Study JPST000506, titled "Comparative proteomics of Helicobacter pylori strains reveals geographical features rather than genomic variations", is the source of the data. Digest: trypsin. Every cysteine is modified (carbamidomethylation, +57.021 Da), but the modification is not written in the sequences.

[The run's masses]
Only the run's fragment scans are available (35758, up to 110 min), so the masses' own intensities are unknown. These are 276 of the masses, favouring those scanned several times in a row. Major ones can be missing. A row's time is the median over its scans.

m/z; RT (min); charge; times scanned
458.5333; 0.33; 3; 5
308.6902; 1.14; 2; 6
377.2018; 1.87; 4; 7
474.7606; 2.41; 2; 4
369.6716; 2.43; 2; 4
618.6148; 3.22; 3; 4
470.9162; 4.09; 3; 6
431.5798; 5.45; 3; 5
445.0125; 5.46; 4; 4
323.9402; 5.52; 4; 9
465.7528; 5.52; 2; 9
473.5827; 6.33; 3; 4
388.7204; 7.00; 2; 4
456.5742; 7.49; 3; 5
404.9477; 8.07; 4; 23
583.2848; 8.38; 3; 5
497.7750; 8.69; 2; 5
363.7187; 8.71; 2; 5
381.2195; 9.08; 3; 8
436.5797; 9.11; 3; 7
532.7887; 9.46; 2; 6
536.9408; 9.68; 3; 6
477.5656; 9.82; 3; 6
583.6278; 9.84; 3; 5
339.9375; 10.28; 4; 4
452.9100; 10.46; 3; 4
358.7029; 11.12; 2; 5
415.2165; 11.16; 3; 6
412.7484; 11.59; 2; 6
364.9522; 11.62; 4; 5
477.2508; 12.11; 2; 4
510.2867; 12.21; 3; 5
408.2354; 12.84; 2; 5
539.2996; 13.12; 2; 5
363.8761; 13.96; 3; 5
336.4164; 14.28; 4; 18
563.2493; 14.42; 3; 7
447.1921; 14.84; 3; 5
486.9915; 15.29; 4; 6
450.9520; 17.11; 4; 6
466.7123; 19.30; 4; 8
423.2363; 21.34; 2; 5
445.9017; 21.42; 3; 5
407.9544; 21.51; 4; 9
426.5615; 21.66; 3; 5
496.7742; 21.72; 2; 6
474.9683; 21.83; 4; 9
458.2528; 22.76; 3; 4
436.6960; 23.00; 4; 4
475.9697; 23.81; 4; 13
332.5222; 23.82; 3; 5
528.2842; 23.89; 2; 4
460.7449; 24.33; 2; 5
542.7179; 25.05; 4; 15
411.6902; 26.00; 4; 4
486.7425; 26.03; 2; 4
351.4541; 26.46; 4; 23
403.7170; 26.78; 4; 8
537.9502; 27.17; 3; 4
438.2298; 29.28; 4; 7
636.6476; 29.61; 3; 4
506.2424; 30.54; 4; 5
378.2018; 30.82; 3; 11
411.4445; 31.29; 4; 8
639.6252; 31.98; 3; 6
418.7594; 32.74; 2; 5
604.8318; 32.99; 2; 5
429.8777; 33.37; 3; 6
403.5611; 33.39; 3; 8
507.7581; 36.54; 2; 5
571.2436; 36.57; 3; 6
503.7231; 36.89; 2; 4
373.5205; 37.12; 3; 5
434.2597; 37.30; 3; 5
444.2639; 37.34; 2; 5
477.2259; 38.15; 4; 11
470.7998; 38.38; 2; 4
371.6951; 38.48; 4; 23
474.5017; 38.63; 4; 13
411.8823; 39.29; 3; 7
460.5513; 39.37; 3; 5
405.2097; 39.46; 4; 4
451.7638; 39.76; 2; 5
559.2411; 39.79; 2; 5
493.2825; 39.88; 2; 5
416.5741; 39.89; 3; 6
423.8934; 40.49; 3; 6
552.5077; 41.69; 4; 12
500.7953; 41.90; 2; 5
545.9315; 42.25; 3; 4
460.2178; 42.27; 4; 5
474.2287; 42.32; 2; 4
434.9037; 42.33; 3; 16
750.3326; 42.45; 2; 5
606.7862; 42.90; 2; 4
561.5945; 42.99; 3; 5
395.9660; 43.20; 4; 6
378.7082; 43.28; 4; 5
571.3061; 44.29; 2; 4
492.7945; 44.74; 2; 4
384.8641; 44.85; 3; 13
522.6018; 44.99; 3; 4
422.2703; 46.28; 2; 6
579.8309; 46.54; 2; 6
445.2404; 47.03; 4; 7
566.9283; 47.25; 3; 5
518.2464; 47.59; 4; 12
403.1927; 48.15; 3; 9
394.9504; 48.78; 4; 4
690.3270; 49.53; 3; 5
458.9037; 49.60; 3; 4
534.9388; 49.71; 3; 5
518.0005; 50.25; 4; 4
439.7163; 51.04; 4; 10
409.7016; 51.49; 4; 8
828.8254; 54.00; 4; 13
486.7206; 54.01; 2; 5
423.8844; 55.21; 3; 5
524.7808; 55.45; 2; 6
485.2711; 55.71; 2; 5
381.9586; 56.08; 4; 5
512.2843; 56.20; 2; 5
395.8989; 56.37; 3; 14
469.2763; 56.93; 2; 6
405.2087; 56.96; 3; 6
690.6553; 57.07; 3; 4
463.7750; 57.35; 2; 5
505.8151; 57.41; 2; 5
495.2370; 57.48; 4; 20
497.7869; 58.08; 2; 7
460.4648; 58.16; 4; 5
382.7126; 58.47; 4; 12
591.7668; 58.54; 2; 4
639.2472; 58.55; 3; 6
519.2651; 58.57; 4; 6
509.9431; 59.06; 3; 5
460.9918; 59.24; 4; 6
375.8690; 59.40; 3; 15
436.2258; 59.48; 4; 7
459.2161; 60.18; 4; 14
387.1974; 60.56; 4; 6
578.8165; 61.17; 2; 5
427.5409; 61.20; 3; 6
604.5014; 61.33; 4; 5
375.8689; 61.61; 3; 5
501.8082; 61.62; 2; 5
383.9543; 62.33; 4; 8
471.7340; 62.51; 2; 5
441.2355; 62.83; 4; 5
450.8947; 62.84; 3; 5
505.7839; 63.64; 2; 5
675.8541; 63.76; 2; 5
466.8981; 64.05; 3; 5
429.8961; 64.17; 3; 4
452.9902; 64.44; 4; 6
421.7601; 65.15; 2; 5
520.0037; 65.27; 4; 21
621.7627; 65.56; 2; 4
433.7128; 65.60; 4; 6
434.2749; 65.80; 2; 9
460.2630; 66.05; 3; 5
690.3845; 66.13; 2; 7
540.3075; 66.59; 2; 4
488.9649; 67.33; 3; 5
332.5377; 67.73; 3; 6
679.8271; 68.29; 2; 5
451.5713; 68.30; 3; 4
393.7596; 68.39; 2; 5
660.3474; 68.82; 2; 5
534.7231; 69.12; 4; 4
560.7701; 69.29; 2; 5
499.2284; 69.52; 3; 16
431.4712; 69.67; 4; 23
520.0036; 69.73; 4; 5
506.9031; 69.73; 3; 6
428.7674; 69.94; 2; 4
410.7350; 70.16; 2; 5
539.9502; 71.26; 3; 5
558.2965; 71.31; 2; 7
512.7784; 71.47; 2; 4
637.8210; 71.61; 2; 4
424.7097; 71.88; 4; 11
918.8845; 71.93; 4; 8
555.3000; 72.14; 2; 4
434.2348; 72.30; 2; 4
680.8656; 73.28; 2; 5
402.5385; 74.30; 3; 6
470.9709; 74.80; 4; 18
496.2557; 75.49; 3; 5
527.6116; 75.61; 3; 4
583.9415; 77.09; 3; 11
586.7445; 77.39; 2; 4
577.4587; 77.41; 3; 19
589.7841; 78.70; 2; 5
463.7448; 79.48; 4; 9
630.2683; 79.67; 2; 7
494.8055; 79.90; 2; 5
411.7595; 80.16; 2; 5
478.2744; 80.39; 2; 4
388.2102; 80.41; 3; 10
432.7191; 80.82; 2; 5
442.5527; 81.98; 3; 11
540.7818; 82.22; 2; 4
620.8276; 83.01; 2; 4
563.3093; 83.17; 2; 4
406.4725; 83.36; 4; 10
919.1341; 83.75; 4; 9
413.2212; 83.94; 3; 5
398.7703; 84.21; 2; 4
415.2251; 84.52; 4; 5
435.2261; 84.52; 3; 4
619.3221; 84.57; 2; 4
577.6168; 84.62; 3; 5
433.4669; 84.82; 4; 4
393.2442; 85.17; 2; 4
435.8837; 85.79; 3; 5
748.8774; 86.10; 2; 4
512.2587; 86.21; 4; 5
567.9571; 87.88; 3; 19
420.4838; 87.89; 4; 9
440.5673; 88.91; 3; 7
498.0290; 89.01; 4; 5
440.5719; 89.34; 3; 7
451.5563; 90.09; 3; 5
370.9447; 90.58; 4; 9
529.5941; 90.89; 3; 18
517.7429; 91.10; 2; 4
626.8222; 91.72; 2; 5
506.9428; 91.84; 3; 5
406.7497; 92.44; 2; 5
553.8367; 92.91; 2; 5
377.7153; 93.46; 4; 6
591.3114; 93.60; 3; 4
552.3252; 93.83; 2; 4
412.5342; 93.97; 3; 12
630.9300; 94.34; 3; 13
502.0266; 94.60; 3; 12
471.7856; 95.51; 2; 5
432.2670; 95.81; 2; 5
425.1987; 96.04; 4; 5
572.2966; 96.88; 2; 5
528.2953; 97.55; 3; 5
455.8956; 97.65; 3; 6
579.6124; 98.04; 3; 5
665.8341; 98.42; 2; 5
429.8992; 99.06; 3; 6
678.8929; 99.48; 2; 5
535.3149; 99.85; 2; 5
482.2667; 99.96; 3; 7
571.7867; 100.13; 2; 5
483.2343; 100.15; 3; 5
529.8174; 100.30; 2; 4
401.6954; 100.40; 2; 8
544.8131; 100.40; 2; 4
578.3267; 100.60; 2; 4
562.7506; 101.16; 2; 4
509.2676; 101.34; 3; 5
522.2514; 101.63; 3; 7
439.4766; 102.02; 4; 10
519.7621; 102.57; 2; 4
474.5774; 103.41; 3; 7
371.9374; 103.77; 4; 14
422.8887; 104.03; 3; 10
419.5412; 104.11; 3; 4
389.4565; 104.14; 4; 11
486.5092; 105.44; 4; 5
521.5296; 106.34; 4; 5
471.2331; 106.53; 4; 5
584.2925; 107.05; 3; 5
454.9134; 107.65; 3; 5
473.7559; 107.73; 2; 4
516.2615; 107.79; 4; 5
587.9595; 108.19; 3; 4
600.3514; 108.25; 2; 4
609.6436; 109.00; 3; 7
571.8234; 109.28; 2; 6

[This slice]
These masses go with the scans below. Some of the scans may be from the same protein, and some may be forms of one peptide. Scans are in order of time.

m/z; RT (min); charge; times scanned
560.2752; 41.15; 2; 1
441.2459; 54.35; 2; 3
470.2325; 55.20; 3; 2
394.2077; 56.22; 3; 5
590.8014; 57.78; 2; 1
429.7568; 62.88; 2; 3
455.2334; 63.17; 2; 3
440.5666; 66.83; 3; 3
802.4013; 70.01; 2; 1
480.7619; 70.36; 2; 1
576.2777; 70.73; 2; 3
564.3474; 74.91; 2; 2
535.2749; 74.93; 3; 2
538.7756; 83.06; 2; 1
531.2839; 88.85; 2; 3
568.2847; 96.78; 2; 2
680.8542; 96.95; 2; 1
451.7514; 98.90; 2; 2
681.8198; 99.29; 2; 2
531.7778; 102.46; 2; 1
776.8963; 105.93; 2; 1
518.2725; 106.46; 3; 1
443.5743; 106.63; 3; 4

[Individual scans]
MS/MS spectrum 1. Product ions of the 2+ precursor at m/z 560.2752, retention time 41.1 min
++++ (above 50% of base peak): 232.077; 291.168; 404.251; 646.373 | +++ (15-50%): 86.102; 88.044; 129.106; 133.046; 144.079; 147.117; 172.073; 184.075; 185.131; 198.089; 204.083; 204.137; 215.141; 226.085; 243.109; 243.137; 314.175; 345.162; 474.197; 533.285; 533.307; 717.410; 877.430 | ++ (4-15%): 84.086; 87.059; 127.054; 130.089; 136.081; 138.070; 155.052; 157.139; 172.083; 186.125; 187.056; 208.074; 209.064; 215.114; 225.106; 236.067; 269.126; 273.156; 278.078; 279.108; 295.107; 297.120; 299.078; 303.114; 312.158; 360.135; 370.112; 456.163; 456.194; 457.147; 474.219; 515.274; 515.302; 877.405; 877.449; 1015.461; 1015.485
Identified fragments: a2 (144.079); b2 (172.073); internal-AI (185.131); y2-H2O (186.125); internal-AC-CO (204.083); y2 (204.137); a3 (215.114); internal-IE-CO (215.141); b3-NH3 (226.085); internal-AC (232.077); b3 (243.109); internal-IE (243.137); y3-H2O (273.156); y3 (291.168); internal-ACA (303.114); internal-CAI (345.162); internal-GACA (360.135); y4 (404.251); b5-H2O (456.163); b5-NH3 (457.147); y5-H2O (515.274); y5 (533.285); y6 (646.373); y7 (717.410); y8 (877.449)
Hits:
- NGACAIEISGK, firm, 99%

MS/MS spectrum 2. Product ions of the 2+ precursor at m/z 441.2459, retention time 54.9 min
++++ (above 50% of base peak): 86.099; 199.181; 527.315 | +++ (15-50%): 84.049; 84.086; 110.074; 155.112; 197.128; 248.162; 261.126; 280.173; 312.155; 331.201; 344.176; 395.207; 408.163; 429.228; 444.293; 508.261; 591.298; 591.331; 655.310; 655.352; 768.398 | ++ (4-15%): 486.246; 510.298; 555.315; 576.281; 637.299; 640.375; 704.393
Identified fragments: immonium L/I (86.099); a2 (199.181); y2 (248.162); internal-M[Oxidation]LM[Oxidation] (408.163); y5-H2O (637.299); y5 (655.310); y6 (768.398)
Hits:
- LIM[Oxidation]LM[Oxidation]TK, good, 95%

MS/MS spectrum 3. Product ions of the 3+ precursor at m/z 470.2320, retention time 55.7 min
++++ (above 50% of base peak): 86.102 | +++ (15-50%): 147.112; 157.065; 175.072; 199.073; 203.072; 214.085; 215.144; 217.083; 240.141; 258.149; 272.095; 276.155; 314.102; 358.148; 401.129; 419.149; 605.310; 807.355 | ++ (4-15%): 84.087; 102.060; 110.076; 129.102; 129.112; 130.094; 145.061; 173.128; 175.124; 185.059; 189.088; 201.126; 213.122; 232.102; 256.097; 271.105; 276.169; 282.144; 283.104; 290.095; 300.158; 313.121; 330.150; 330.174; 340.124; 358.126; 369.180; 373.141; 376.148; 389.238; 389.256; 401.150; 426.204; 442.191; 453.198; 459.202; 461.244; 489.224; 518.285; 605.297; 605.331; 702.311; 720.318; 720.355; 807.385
Identified fragments: y1-H2O (129.102); y1 (147.112); a2 (173.128); b2 (201.126); b3 (258.149); y2 (276.155); y3 (389.238); b6 (489.224); y4 (518.285); y5 (605.310); y6 (720.355); y7 (807.385)
Hits:
- ISGSSGLSDSEIEK, firm, 99%

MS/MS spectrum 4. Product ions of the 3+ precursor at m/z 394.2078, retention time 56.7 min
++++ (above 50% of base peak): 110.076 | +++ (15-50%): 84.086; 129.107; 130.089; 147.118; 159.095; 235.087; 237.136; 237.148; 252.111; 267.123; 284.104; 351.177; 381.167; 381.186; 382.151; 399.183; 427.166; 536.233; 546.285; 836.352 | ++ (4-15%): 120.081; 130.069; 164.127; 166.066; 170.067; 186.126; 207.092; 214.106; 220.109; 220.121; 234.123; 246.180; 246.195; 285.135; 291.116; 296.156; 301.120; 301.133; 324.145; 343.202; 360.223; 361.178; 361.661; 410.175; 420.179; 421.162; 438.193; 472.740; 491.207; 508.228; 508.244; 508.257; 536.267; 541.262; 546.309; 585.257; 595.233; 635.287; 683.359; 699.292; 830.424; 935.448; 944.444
Identified fragments: immonium F (120.081); y1-NH3 (130.089); b2 (237.136); y2 (246.180); y3-NH3 (343.202); b3 (351.177); y3 (360.223); y7²⁺ (472.740); y8²⁺ (541.262); y4 (546.309); y5 (683.359); y6 (830.424)
Hits:
- VHNFHWNVK, firm, 99%

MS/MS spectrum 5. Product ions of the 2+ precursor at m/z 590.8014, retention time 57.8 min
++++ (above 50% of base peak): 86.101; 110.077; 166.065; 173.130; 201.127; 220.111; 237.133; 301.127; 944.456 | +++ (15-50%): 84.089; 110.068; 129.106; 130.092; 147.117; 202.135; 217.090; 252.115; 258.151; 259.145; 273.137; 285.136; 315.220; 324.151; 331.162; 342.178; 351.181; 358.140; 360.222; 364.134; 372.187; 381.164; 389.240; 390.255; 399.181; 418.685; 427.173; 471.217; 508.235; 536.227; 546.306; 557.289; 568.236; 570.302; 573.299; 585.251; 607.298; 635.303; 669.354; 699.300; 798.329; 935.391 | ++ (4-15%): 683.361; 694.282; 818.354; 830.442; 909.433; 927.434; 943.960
Same neutral mass as scan 4, at another charge. The peaks in common include scan 4's b2, b3, y3, y4, y5 and y6.
Identified fragments: b2 (237.133); b3 (351.181); y3 (360.222); y4 (546.306); b5 (635.303); y5 (683.361); y6 (830.442); y7-NH3 (927.434); y7 (944.456)
Hits:
- VHNFHWNVK, firm, 99%

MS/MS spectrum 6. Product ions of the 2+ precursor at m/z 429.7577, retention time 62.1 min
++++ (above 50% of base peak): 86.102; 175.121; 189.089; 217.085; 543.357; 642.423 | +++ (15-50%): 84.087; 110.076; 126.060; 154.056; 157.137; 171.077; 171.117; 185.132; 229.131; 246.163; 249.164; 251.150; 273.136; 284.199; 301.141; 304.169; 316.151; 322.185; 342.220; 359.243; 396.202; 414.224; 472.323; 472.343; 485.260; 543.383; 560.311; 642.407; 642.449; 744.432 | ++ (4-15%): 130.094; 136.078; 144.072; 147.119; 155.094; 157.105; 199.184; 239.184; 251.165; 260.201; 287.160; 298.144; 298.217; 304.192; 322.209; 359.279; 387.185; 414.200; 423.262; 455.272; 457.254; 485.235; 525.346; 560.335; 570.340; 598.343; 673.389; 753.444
Identified fragments: y1 (175.121); a2 (189.089); b2 (217.085); y2-NH3 (229.131); internal-VAL (284.199); b3-H2O (298.144); b3 (316.151); y3-NH3 (342.220); y3 (359.243); b4 (387.185); y4 (472.323); y5 (543.357); y6 (642.423)
Hits:
- SEVALIAR, firm, 99%

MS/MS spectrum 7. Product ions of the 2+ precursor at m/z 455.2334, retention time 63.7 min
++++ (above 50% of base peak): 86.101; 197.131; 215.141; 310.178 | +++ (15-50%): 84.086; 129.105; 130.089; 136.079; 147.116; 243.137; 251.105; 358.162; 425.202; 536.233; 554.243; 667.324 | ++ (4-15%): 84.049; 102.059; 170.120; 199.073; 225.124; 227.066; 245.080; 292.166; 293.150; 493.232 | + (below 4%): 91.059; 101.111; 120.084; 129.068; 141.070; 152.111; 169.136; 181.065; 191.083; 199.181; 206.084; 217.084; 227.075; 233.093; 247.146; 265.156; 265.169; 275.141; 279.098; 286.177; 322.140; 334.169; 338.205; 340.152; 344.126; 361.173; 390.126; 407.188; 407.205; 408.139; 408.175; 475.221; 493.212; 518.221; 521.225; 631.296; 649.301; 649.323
Identified fragments: y1 (147.116); a2 (215.141); internal-ED-CO (217.084); b2-H2O (225.124); internal-ED-H2O (227.066); b2 (243.137); internal-ED (245.080); internal-DY-CO (251.105); internal-DY (279.098); y2-H2O (292.166); y2-NH3 (293.150); y2 (310.178); y5²⁺ (334.169); b3-H2O (338.205); internal-LED-H2O (340.152); internal-LED (358.162); y3-H2O (407.188); internal-EDY (408.139); y3-NH3 (408.175); y3 (425.202); internal-LEDY (521.225); y4-H2O (536.233); y4 (554.243); y5-H2O (649.323); y5 (667.324)
Hits:
- EILEDYK, firm, 99%

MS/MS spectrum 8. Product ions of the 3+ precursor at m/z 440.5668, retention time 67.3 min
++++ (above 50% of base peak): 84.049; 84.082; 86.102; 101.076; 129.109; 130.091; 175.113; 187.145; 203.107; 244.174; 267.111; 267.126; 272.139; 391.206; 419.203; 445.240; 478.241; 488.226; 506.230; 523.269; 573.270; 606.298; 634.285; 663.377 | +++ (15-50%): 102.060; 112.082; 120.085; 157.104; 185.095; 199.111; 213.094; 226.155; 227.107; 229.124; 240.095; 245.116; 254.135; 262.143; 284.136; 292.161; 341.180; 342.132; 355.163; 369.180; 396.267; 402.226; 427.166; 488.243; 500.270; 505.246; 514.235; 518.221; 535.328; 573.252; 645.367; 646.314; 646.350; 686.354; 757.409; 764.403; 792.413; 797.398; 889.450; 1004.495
Identified fragments: y2-H2O (226.155); y7²⁺ (445.240); y5-NH3 (646.350); y5 (663.377); y6 (792.413); y8 (1004.495)
Hits:
- TTIDPEQYKPK, good, 90%

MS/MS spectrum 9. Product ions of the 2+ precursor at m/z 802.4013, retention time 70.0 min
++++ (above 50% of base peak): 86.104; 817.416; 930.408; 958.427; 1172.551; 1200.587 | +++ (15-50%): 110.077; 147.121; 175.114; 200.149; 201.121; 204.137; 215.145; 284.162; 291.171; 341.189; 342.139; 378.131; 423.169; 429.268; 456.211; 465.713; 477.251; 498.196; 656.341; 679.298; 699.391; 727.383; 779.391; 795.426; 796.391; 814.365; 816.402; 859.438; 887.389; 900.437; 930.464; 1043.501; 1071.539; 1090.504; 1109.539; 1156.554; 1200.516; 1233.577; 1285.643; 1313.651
Relative to scan 1, the neutral mass is about 484.25 Da heavier. Recurring here: scan 1's y2 and y3. Shifted by that mass: scan 1's b2 to 656.341 (b6 here).
Identified fragments: y2 (204.137); y3 (291.171); b6 (656.341); a7 (699.391); b7 (727.383); y8-H2O (859.438); b10 (1071.539); b11 (1200.587); b12 (1313.651)
Hits:
- IVDRN[Deamidated]GACAIEISGK, good, 90%

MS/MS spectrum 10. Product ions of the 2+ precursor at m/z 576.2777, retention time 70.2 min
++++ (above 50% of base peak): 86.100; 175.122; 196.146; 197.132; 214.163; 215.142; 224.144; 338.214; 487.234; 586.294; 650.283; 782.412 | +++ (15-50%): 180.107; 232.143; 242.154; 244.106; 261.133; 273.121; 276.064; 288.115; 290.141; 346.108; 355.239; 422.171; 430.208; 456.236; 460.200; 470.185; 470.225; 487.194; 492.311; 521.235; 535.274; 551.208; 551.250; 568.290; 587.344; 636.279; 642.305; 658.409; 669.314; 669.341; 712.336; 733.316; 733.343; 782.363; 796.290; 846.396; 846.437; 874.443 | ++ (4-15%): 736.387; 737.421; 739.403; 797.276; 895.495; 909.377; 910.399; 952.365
Identified fragments: y2 (290.141); y6 (650.283); y7-CH4SO (733.316); y8 (910.399)
Hits:
- QLLM[Oxidation]VGGM[Oxidation]DR, good, 90%

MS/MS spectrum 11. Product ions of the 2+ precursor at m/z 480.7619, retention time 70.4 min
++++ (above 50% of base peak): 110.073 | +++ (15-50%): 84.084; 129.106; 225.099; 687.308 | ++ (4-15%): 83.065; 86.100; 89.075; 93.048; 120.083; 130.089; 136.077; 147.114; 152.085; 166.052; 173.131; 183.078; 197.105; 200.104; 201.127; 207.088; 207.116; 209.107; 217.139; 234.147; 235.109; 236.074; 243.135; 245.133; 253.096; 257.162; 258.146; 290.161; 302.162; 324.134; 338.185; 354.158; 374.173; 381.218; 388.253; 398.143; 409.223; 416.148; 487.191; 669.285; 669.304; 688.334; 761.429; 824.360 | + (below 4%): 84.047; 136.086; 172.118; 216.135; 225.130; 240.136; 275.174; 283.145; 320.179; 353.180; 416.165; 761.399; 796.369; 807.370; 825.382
Identified fragments: y1-NH3 (130.089); y1 (147.114); b2-NH3 (183.078); b2 (200.104); y2-H2O (257.162); y2-NH3 (258.146); y2 (275.174); y6²⁺ (381.218); y6 (761.429)
Hits:
- AQMLELQK, good, 90%

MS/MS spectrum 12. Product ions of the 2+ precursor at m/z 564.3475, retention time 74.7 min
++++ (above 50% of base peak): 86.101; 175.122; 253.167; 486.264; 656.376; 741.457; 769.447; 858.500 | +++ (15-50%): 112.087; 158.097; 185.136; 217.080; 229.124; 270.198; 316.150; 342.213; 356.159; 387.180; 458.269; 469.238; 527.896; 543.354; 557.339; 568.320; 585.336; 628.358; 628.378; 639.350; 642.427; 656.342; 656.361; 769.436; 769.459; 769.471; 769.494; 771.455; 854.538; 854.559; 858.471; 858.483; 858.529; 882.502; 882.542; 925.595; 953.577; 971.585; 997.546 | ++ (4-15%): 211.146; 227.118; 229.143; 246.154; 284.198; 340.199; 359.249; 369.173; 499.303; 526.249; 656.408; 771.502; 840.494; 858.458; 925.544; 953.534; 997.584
Against scan 6, this peptide measures about 269.18 Da heavier. The peaks in common include scan 6's y1, y5 and y6. Shifted by that mass: that scan's b2 to 486.264 (b4 here), b3 to 585.336 (b5 here), b4 to 656.376 (b6 here).
Identified fragments: immonium R-NH3 (112.087); y1 (175.122); y2 (246.154); b2-NH3 (253.167); internal-VAL (284.198); internal-SEV (316.150); b3-NH3 (340.199); y3-NH3 (342.213); a4 (458.269); b4-NH3 (469.238); b4 (486.264); y9-NH3²⁺ (499.303); y5 (543.354); a5 (557.339); b5-NH3 (568.320); b5 (585.336); a6 (628.378); b6-NH3 (639.350); y6 (642.427); b6 (656.376); a7 (741.457); b7 (769.459); y8-H2O (840.494); y8 (858.500); b8 (882.542); b9 (953.577); y9-NH3 (997.584)
Hits:
- LRSEVALIAR, firm, 99%

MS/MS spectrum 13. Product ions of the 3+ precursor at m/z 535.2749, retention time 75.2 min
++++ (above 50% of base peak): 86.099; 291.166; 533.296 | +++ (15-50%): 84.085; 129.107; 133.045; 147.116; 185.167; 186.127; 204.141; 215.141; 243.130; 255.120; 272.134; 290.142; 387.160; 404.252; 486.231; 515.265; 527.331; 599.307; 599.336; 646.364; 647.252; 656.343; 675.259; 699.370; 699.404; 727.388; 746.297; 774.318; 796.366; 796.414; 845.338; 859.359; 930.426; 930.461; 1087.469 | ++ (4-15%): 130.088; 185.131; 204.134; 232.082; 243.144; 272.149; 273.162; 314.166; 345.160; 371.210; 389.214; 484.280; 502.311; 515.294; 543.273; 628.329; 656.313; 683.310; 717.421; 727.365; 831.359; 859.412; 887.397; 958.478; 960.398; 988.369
Same neutral mass as scan 9, at another charge, but 5 min later. Shared peaks include that scan's b6, y2 and y3.
Identified fragments: immonium L/I (86.099); y1-NH3 (130.088); a2 (185.167); y2 (204.134); y3 (291.166); internal-CAI (345.160); internal-DRN[Deamidated] (387.160); y4 (404.252); b4 (484.280); internal-VDRN[Deamidated] (486.231); y5 (533.296); b5 (599.307); y6 (646.364); b6 (656.343); y7-H2O (699.404); y7 (717.421); b7 (727.365); a8 (859.412); b8 (887.397); y9-H2O (930.461)
Hits:
- IVDRN[Deamidated]GACAIEISGK, good, 95%

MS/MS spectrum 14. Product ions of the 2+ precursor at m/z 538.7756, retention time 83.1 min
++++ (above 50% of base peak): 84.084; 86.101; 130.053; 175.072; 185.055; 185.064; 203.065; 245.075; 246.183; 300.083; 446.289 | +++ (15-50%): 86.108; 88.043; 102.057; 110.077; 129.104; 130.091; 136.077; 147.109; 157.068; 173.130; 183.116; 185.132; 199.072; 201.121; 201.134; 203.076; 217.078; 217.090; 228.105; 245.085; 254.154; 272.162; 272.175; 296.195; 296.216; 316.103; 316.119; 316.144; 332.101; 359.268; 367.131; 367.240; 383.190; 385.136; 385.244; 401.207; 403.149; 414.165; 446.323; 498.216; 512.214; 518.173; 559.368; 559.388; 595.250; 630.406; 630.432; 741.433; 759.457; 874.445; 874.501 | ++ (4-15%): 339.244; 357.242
Identified fragments: y1-H2O (129.104); a2 (175.072); b2-H2O (185.055); b2 (203.065); y2 (246.183); internal-AIS (272.162); b3-H2O (300.083); y3 (359.268); internal-AISI (385.244); internal-SDEA (403.149); y4 (446.289); b5 (518.173); y5 (559.388); y6 (630.406); y7 (759.457); y8 (874.501)
Hits:
- DSDEAISIVK, firm, 99%

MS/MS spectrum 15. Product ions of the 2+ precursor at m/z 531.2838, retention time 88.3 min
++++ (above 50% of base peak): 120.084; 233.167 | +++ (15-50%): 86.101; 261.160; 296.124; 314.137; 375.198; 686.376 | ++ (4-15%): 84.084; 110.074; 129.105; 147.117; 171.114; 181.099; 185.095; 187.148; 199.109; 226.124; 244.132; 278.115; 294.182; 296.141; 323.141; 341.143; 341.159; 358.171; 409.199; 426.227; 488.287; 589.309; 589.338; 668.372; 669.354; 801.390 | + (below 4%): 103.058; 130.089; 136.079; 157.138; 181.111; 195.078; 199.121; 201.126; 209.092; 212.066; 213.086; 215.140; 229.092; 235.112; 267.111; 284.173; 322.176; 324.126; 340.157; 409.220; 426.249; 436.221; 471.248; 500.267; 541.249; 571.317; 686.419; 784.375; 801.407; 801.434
Identified fragments: immonium F (120.084); y1-NH3 (130.089); internal-PT-CO (171.114); internal-PT (199.109); internal-DP (213.086); internal-TL (215.140); internal-NN (229.092); a2 (233.167); y2-NH3 (244.132); b2 (261.160); internal-DPT-H2O (296.124); internal-DPT (314.137); b3-H2O (358.171); y3 (375.198); y4-NH3 (471.248); y4 (488.287); y5-H2O (571.317); y5 (589.338); y6-H2O (668.372); b6-H2O (669.354); y6 (686.376); b7-NH3 (784.375); b7 (801.407)
Hits:
- FLDPTLNNK, firm, 99%

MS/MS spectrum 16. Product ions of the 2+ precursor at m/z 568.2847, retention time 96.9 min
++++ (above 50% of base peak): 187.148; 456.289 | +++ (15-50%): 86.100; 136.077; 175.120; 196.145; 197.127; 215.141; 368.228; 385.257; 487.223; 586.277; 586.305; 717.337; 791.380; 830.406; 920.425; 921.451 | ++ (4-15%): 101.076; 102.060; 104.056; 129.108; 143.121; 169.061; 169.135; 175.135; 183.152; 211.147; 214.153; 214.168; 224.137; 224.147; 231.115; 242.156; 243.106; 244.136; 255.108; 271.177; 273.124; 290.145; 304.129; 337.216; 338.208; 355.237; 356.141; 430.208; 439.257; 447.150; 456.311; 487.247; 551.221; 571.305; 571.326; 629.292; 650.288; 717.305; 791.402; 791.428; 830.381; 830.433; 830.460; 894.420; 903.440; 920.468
Compared with scan 10, the neutral mass is about 15.99 Da lighter. Shared peaks include that scan's y2 and y6. Shifted by that mass: scan 10's y8 to 894.420.
Identified fragments: y1 (175.120); a2 (214.153); b2-H2O (224.137); y2-NH3 (273.124); y2 (290.145); b3-NH3 (338.208); b3 (355.237); y4-CH4SO (430.208); y5-CH4SO (487.223); y5 (551.221); y6 (650.288); y7-CH4SO (717.337); y8 (894.420)
Hits:
- QLLMVGGM[Oxidation]DR, good, 90%

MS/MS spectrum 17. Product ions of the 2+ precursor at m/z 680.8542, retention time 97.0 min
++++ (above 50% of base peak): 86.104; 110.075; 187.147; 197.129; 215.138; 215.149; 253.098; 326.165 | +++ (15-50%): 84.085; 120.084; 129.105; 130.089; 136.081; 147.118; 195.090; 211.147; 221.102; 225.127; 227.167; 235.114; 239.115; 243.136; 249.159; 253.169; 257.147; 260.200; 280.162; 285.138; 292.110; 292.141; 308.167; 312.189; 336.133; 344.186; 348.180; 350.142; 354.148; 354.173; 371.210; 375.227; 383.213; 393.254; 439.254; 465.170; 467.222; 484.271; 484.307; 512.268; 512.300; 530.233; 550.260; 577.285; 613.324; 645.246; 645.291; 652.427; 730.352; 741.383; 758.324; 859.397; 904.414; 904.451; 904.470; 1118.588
Identified fragments: y1-NH3 (130.089); a2 (215.138); b2-H2O (225.127); b2 (243.136); y2 (260.200); b3-H2O (326.165); b3 (344.186); y3 (375.227); b4-H2O (439.254); y5 (613.324); y6 (741.383); y7 (904.451); y9 (1118.588)
Hits:
- ELTLYQTHDIK, firm, 99%

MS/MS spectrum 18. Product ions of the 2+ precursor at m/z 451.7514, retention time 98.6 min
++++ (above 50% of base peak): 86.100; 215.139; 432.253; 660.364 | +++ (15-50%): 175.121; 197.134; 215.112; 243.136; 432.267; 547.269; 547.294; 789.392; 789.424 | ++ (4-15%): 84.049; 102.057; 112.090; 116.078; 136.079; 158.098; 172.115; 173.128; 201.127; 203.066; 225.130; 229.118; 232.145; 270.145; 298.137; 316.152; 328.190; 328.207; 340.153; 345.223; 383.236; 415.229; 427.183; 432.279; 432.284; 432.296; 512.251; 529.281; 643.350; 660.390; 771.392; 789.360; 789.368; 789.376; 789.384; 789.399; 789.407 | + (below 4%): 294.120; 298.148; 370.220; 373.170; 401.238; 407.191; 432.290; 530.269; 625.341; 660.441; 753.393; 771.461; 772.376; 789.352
Identified fragments: immonium E (102.057); y1 (175.121); internal-DS (203.066); y2-NH3 (215.112); a2 (215.139); internal-ID (229.118); y2 (232.145); b2 (243.136); internal-IDS (316.152); y3 (345.223); internal-DSLG (373.170); y4-NH3 (415.229); y4 (432.253); y5-H2O (529.281); y5 (547.294); y6-NH3 (643.350); y6 (660.364); y7-H2O (771.392); y7-NH3 (772.376); y7 (789.407)
Hits:
- IEIDSLGR, firm, 99%

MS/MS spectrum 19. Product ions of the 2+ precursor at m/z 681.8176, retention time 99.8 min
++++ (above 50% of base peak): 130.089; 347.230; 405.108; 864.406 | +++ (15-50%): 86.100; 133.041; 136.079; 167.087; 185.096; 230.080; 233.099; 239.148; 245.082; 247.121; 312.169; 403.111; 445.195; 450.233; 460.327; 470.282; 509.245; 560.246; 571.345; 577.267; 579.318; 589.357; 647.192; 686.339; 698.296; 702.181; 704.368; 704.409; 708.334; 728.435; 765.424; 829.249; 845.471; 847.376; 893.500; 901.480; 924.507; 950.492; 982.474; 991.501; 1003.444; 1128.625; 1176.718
Identified fragments: none
Hits: not identified

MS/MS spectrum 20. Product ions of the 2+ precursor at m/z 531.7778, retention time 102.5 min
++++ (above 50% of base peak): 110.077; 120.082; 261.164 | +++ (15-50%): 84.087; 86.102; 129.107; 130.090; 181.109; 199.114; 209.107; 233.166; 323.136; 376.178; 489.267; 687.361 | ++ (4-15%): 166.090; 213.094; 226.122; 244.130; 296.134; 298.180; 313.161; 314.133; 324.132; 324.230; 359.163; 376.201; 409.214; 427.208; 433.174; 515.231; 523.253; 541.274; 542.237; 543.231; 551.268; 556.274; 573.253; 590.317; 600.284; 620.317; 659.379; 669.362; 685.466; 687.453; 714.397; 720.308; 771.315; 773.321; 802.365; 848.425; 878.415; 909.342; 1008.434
Compared with scan 15, this peptide measures about 0.99 Da heavier. Recurring here: that scan's b2. Shifted by that mass: that scan's y3 to 376.178, y4 to 489.267, y5 to 590.317.
Identified fragments: immonium F (120.082); a2 (233.166); y2-H2O (244.130); b2 (261.164); internal-DPT (314.133); y3-NH3 (359.163); y3 (376.178); y4 (489.267); b5-H2O (556.274); y5 (590.317); a6 (659.379); b6-H2O (669.362); b6 (687.361)
Hits:
- FLDPTLNN[Deamidated]K, tentative, 60%
- FLDPTLN[Deamidated]NK, speculative, 35%

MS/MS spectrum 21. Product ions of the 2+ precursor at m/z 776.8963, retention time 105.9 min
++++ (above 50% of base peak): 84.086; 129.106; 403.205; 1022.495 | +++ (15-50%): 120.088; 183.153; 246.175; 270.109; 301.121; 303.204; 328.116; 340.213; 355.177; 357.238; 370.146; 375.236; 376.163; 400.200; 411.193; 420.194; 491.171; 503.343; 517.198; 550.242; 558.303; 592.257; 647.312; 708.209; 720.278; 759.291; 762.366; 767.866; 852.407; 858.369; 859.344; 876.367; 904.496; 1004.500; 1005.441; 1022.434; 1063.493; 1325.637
Identified fragments: y3 (303.204); b3 (375.236); y7 (762.366); y9-NH3 (1005.441); y9 (1022.495); y12 (1325.637)
Hits:
- KVFGVPYDTENGVK, good, 90%

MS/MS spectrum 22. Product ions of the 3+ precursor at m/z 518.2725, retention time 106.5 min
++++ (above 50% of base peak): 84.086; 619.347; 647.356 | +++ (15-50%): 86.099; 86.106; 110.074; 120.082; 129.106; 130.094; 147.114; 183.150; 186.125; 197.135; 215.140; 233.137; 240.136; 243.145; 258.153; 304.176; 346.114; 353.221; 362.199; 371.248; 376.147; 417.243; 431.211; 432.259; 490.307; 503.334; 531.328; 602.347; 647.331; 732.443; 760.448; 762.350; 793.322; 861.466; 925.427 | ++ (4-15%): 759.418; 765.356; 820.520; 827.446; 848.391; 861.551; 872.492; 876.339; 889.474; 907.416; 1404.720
Identified fragments: immonium F (120.082); y1 (147.114); y4 (417.243); b4 (432.259); a5 (503.334); b5 (531.328); y6 (647.331); y7 (762.350); y8-H2O (907.416); y8 (925.427)
Hits:
- KVFGVPYDTENGVK, firm, 99%

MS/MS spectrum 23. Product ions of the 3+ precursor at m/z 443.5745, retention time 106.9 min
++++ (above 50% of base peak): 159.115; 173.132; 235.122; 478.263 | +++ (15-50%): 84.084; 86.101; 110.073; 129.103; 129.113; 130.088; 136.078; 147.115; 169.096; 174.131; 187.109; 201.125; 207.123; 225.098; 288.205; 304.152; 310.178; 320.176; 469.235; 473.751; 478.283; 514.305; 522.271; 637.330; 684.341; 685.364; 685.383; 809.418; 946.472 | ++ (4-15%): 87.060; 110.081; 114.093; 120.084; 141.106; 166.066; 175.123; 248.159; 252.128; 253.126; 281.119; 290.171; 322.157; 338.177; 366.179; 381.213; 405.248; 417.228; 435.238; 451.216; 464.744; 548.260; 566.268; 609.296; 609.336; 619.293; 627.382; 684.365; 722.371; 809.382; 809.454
Identified fragments: immonium H (110.073); y1-H2O (129.103); y1-NH3 (130.088); immonium Y (136.078); y1 (147.115); a2 (159.115); b2-H2O (169.096); b2 (187.109); y2 (310.178); y3 (381.213); b8-H2O²⁺ (417.228); internal-PHSI (435.238); y8-H2O²⁺ (464.744); y8²⁺ (473.751); y4 (478.263); y9²⁺ (522.271); y5 (609.296); y7 (809.418); y8 (946.472)
Hits:
- SVVPHSIMPAYK, firm, 99%

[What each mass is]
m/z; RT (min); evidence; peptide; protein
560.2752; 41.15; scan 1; NGACAIEISGK; dnaK
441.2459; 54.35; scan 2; LIM[Oxidation]LM[Oxidation]TK; aspS
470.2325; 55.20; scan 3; ISGSSGLSDSEIEK; dnaK
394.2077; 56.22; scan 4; VHNFHWNVK; dps
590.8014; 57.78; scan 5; VHNFHWNVK; dps
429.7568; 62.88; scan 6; SEVALIAR; a variant or close relative of aspS
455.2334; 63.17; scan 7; EILEDYK; dps
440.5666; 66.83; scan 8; TTIDPEQYKPK; Flagellar protein FlaG (A0A1A9HE81)
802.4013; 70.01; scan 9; IVDRN[Deamidated]GACAIEISGK; dnaK
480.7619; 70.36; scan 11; AQMLELQK; DUF342 domain-containing protein (A0AAE7P6C7)
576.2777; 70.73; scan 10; QLLM[Oxidation]VGGM[Oxidation]DR; aspS
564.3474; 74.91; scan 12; LRSEVALIAR; a variant or close relative of aspS
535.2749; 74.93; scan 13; IVDRN[Deamidated]GACAIEISGK; dnaK
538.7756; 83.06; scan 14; DSDEAISIVK; Mechanosensitive ion channel family protein (A0ABD4B8D3)
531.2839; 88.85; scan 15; FLDPTLNNK; yidC
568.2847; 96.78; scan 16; QLLMVGGM[Oxidation]DR; aspS
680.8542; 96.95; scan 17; ELTLYQTHDIK; DUF342 domain-containing protein (A0AAE7P6C7)
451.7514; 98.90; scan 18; IEIDSLGR; yidC
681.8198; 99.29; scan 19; not assigned; -
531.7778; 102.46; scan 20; FLDPTLNN[Deamidated]K (site uncertain); yidC
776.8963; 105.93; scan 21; KVFGVPYDTENGVK; Cytochrome c oxidase, monoheme subunit, membrane-bound (FixO) (O24956)
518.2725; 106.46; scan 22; KVFGVPYDTENGVK; Cytochrome c oxidase, monoheme subunit, membrane-bound (FixO) (O24956)
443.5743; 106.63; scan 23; SVVPHSIMPAYK; Cytochrome c oxidase, monoheme subunit, membrane-bound (FixO) (O24956)

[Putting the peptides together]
- Scans 1, 3, 9 and 13: 3 peptides of Chaperone protein DnaK (dnaK, P55994). These scans cover residues 93-107 and 495-508 of its 620 residues.
- Scans 2, 6, 10, 12 and 16: 4 peptides of Aspartate--tRNA(Asp/Asn) ligase (aspS, Q9ZLL9) or of its close relatives.
- Scans 4, 5 and 7: 2 peptides of DNA protection during starvation protein (dps, P43313). These scans cover residues 21-29 and 94-100 of its 144 residues.
- Scans 11 and 17: 2 peptides of DUF342 domain-containing protein (HG562_04470, A0AAE7P6C7). These scans cover residues 75-85 and 533-540 of its 614 residues.
- Scans 15, 18 and 20: 2 peptides of Membrane protein insertase YidC (yidC, A0AAE7TRM3). These scans cover residues 82-89 and 144-152 of its 547 residues.
- Scans 21, 22 and 23: 2 peptides of Cytochrome c oxidase, monoheme subunit, membrane-bound (FixO) (HP_0145, O24956). These scans cover residues 126-137 and 158-171 of its 232 residues.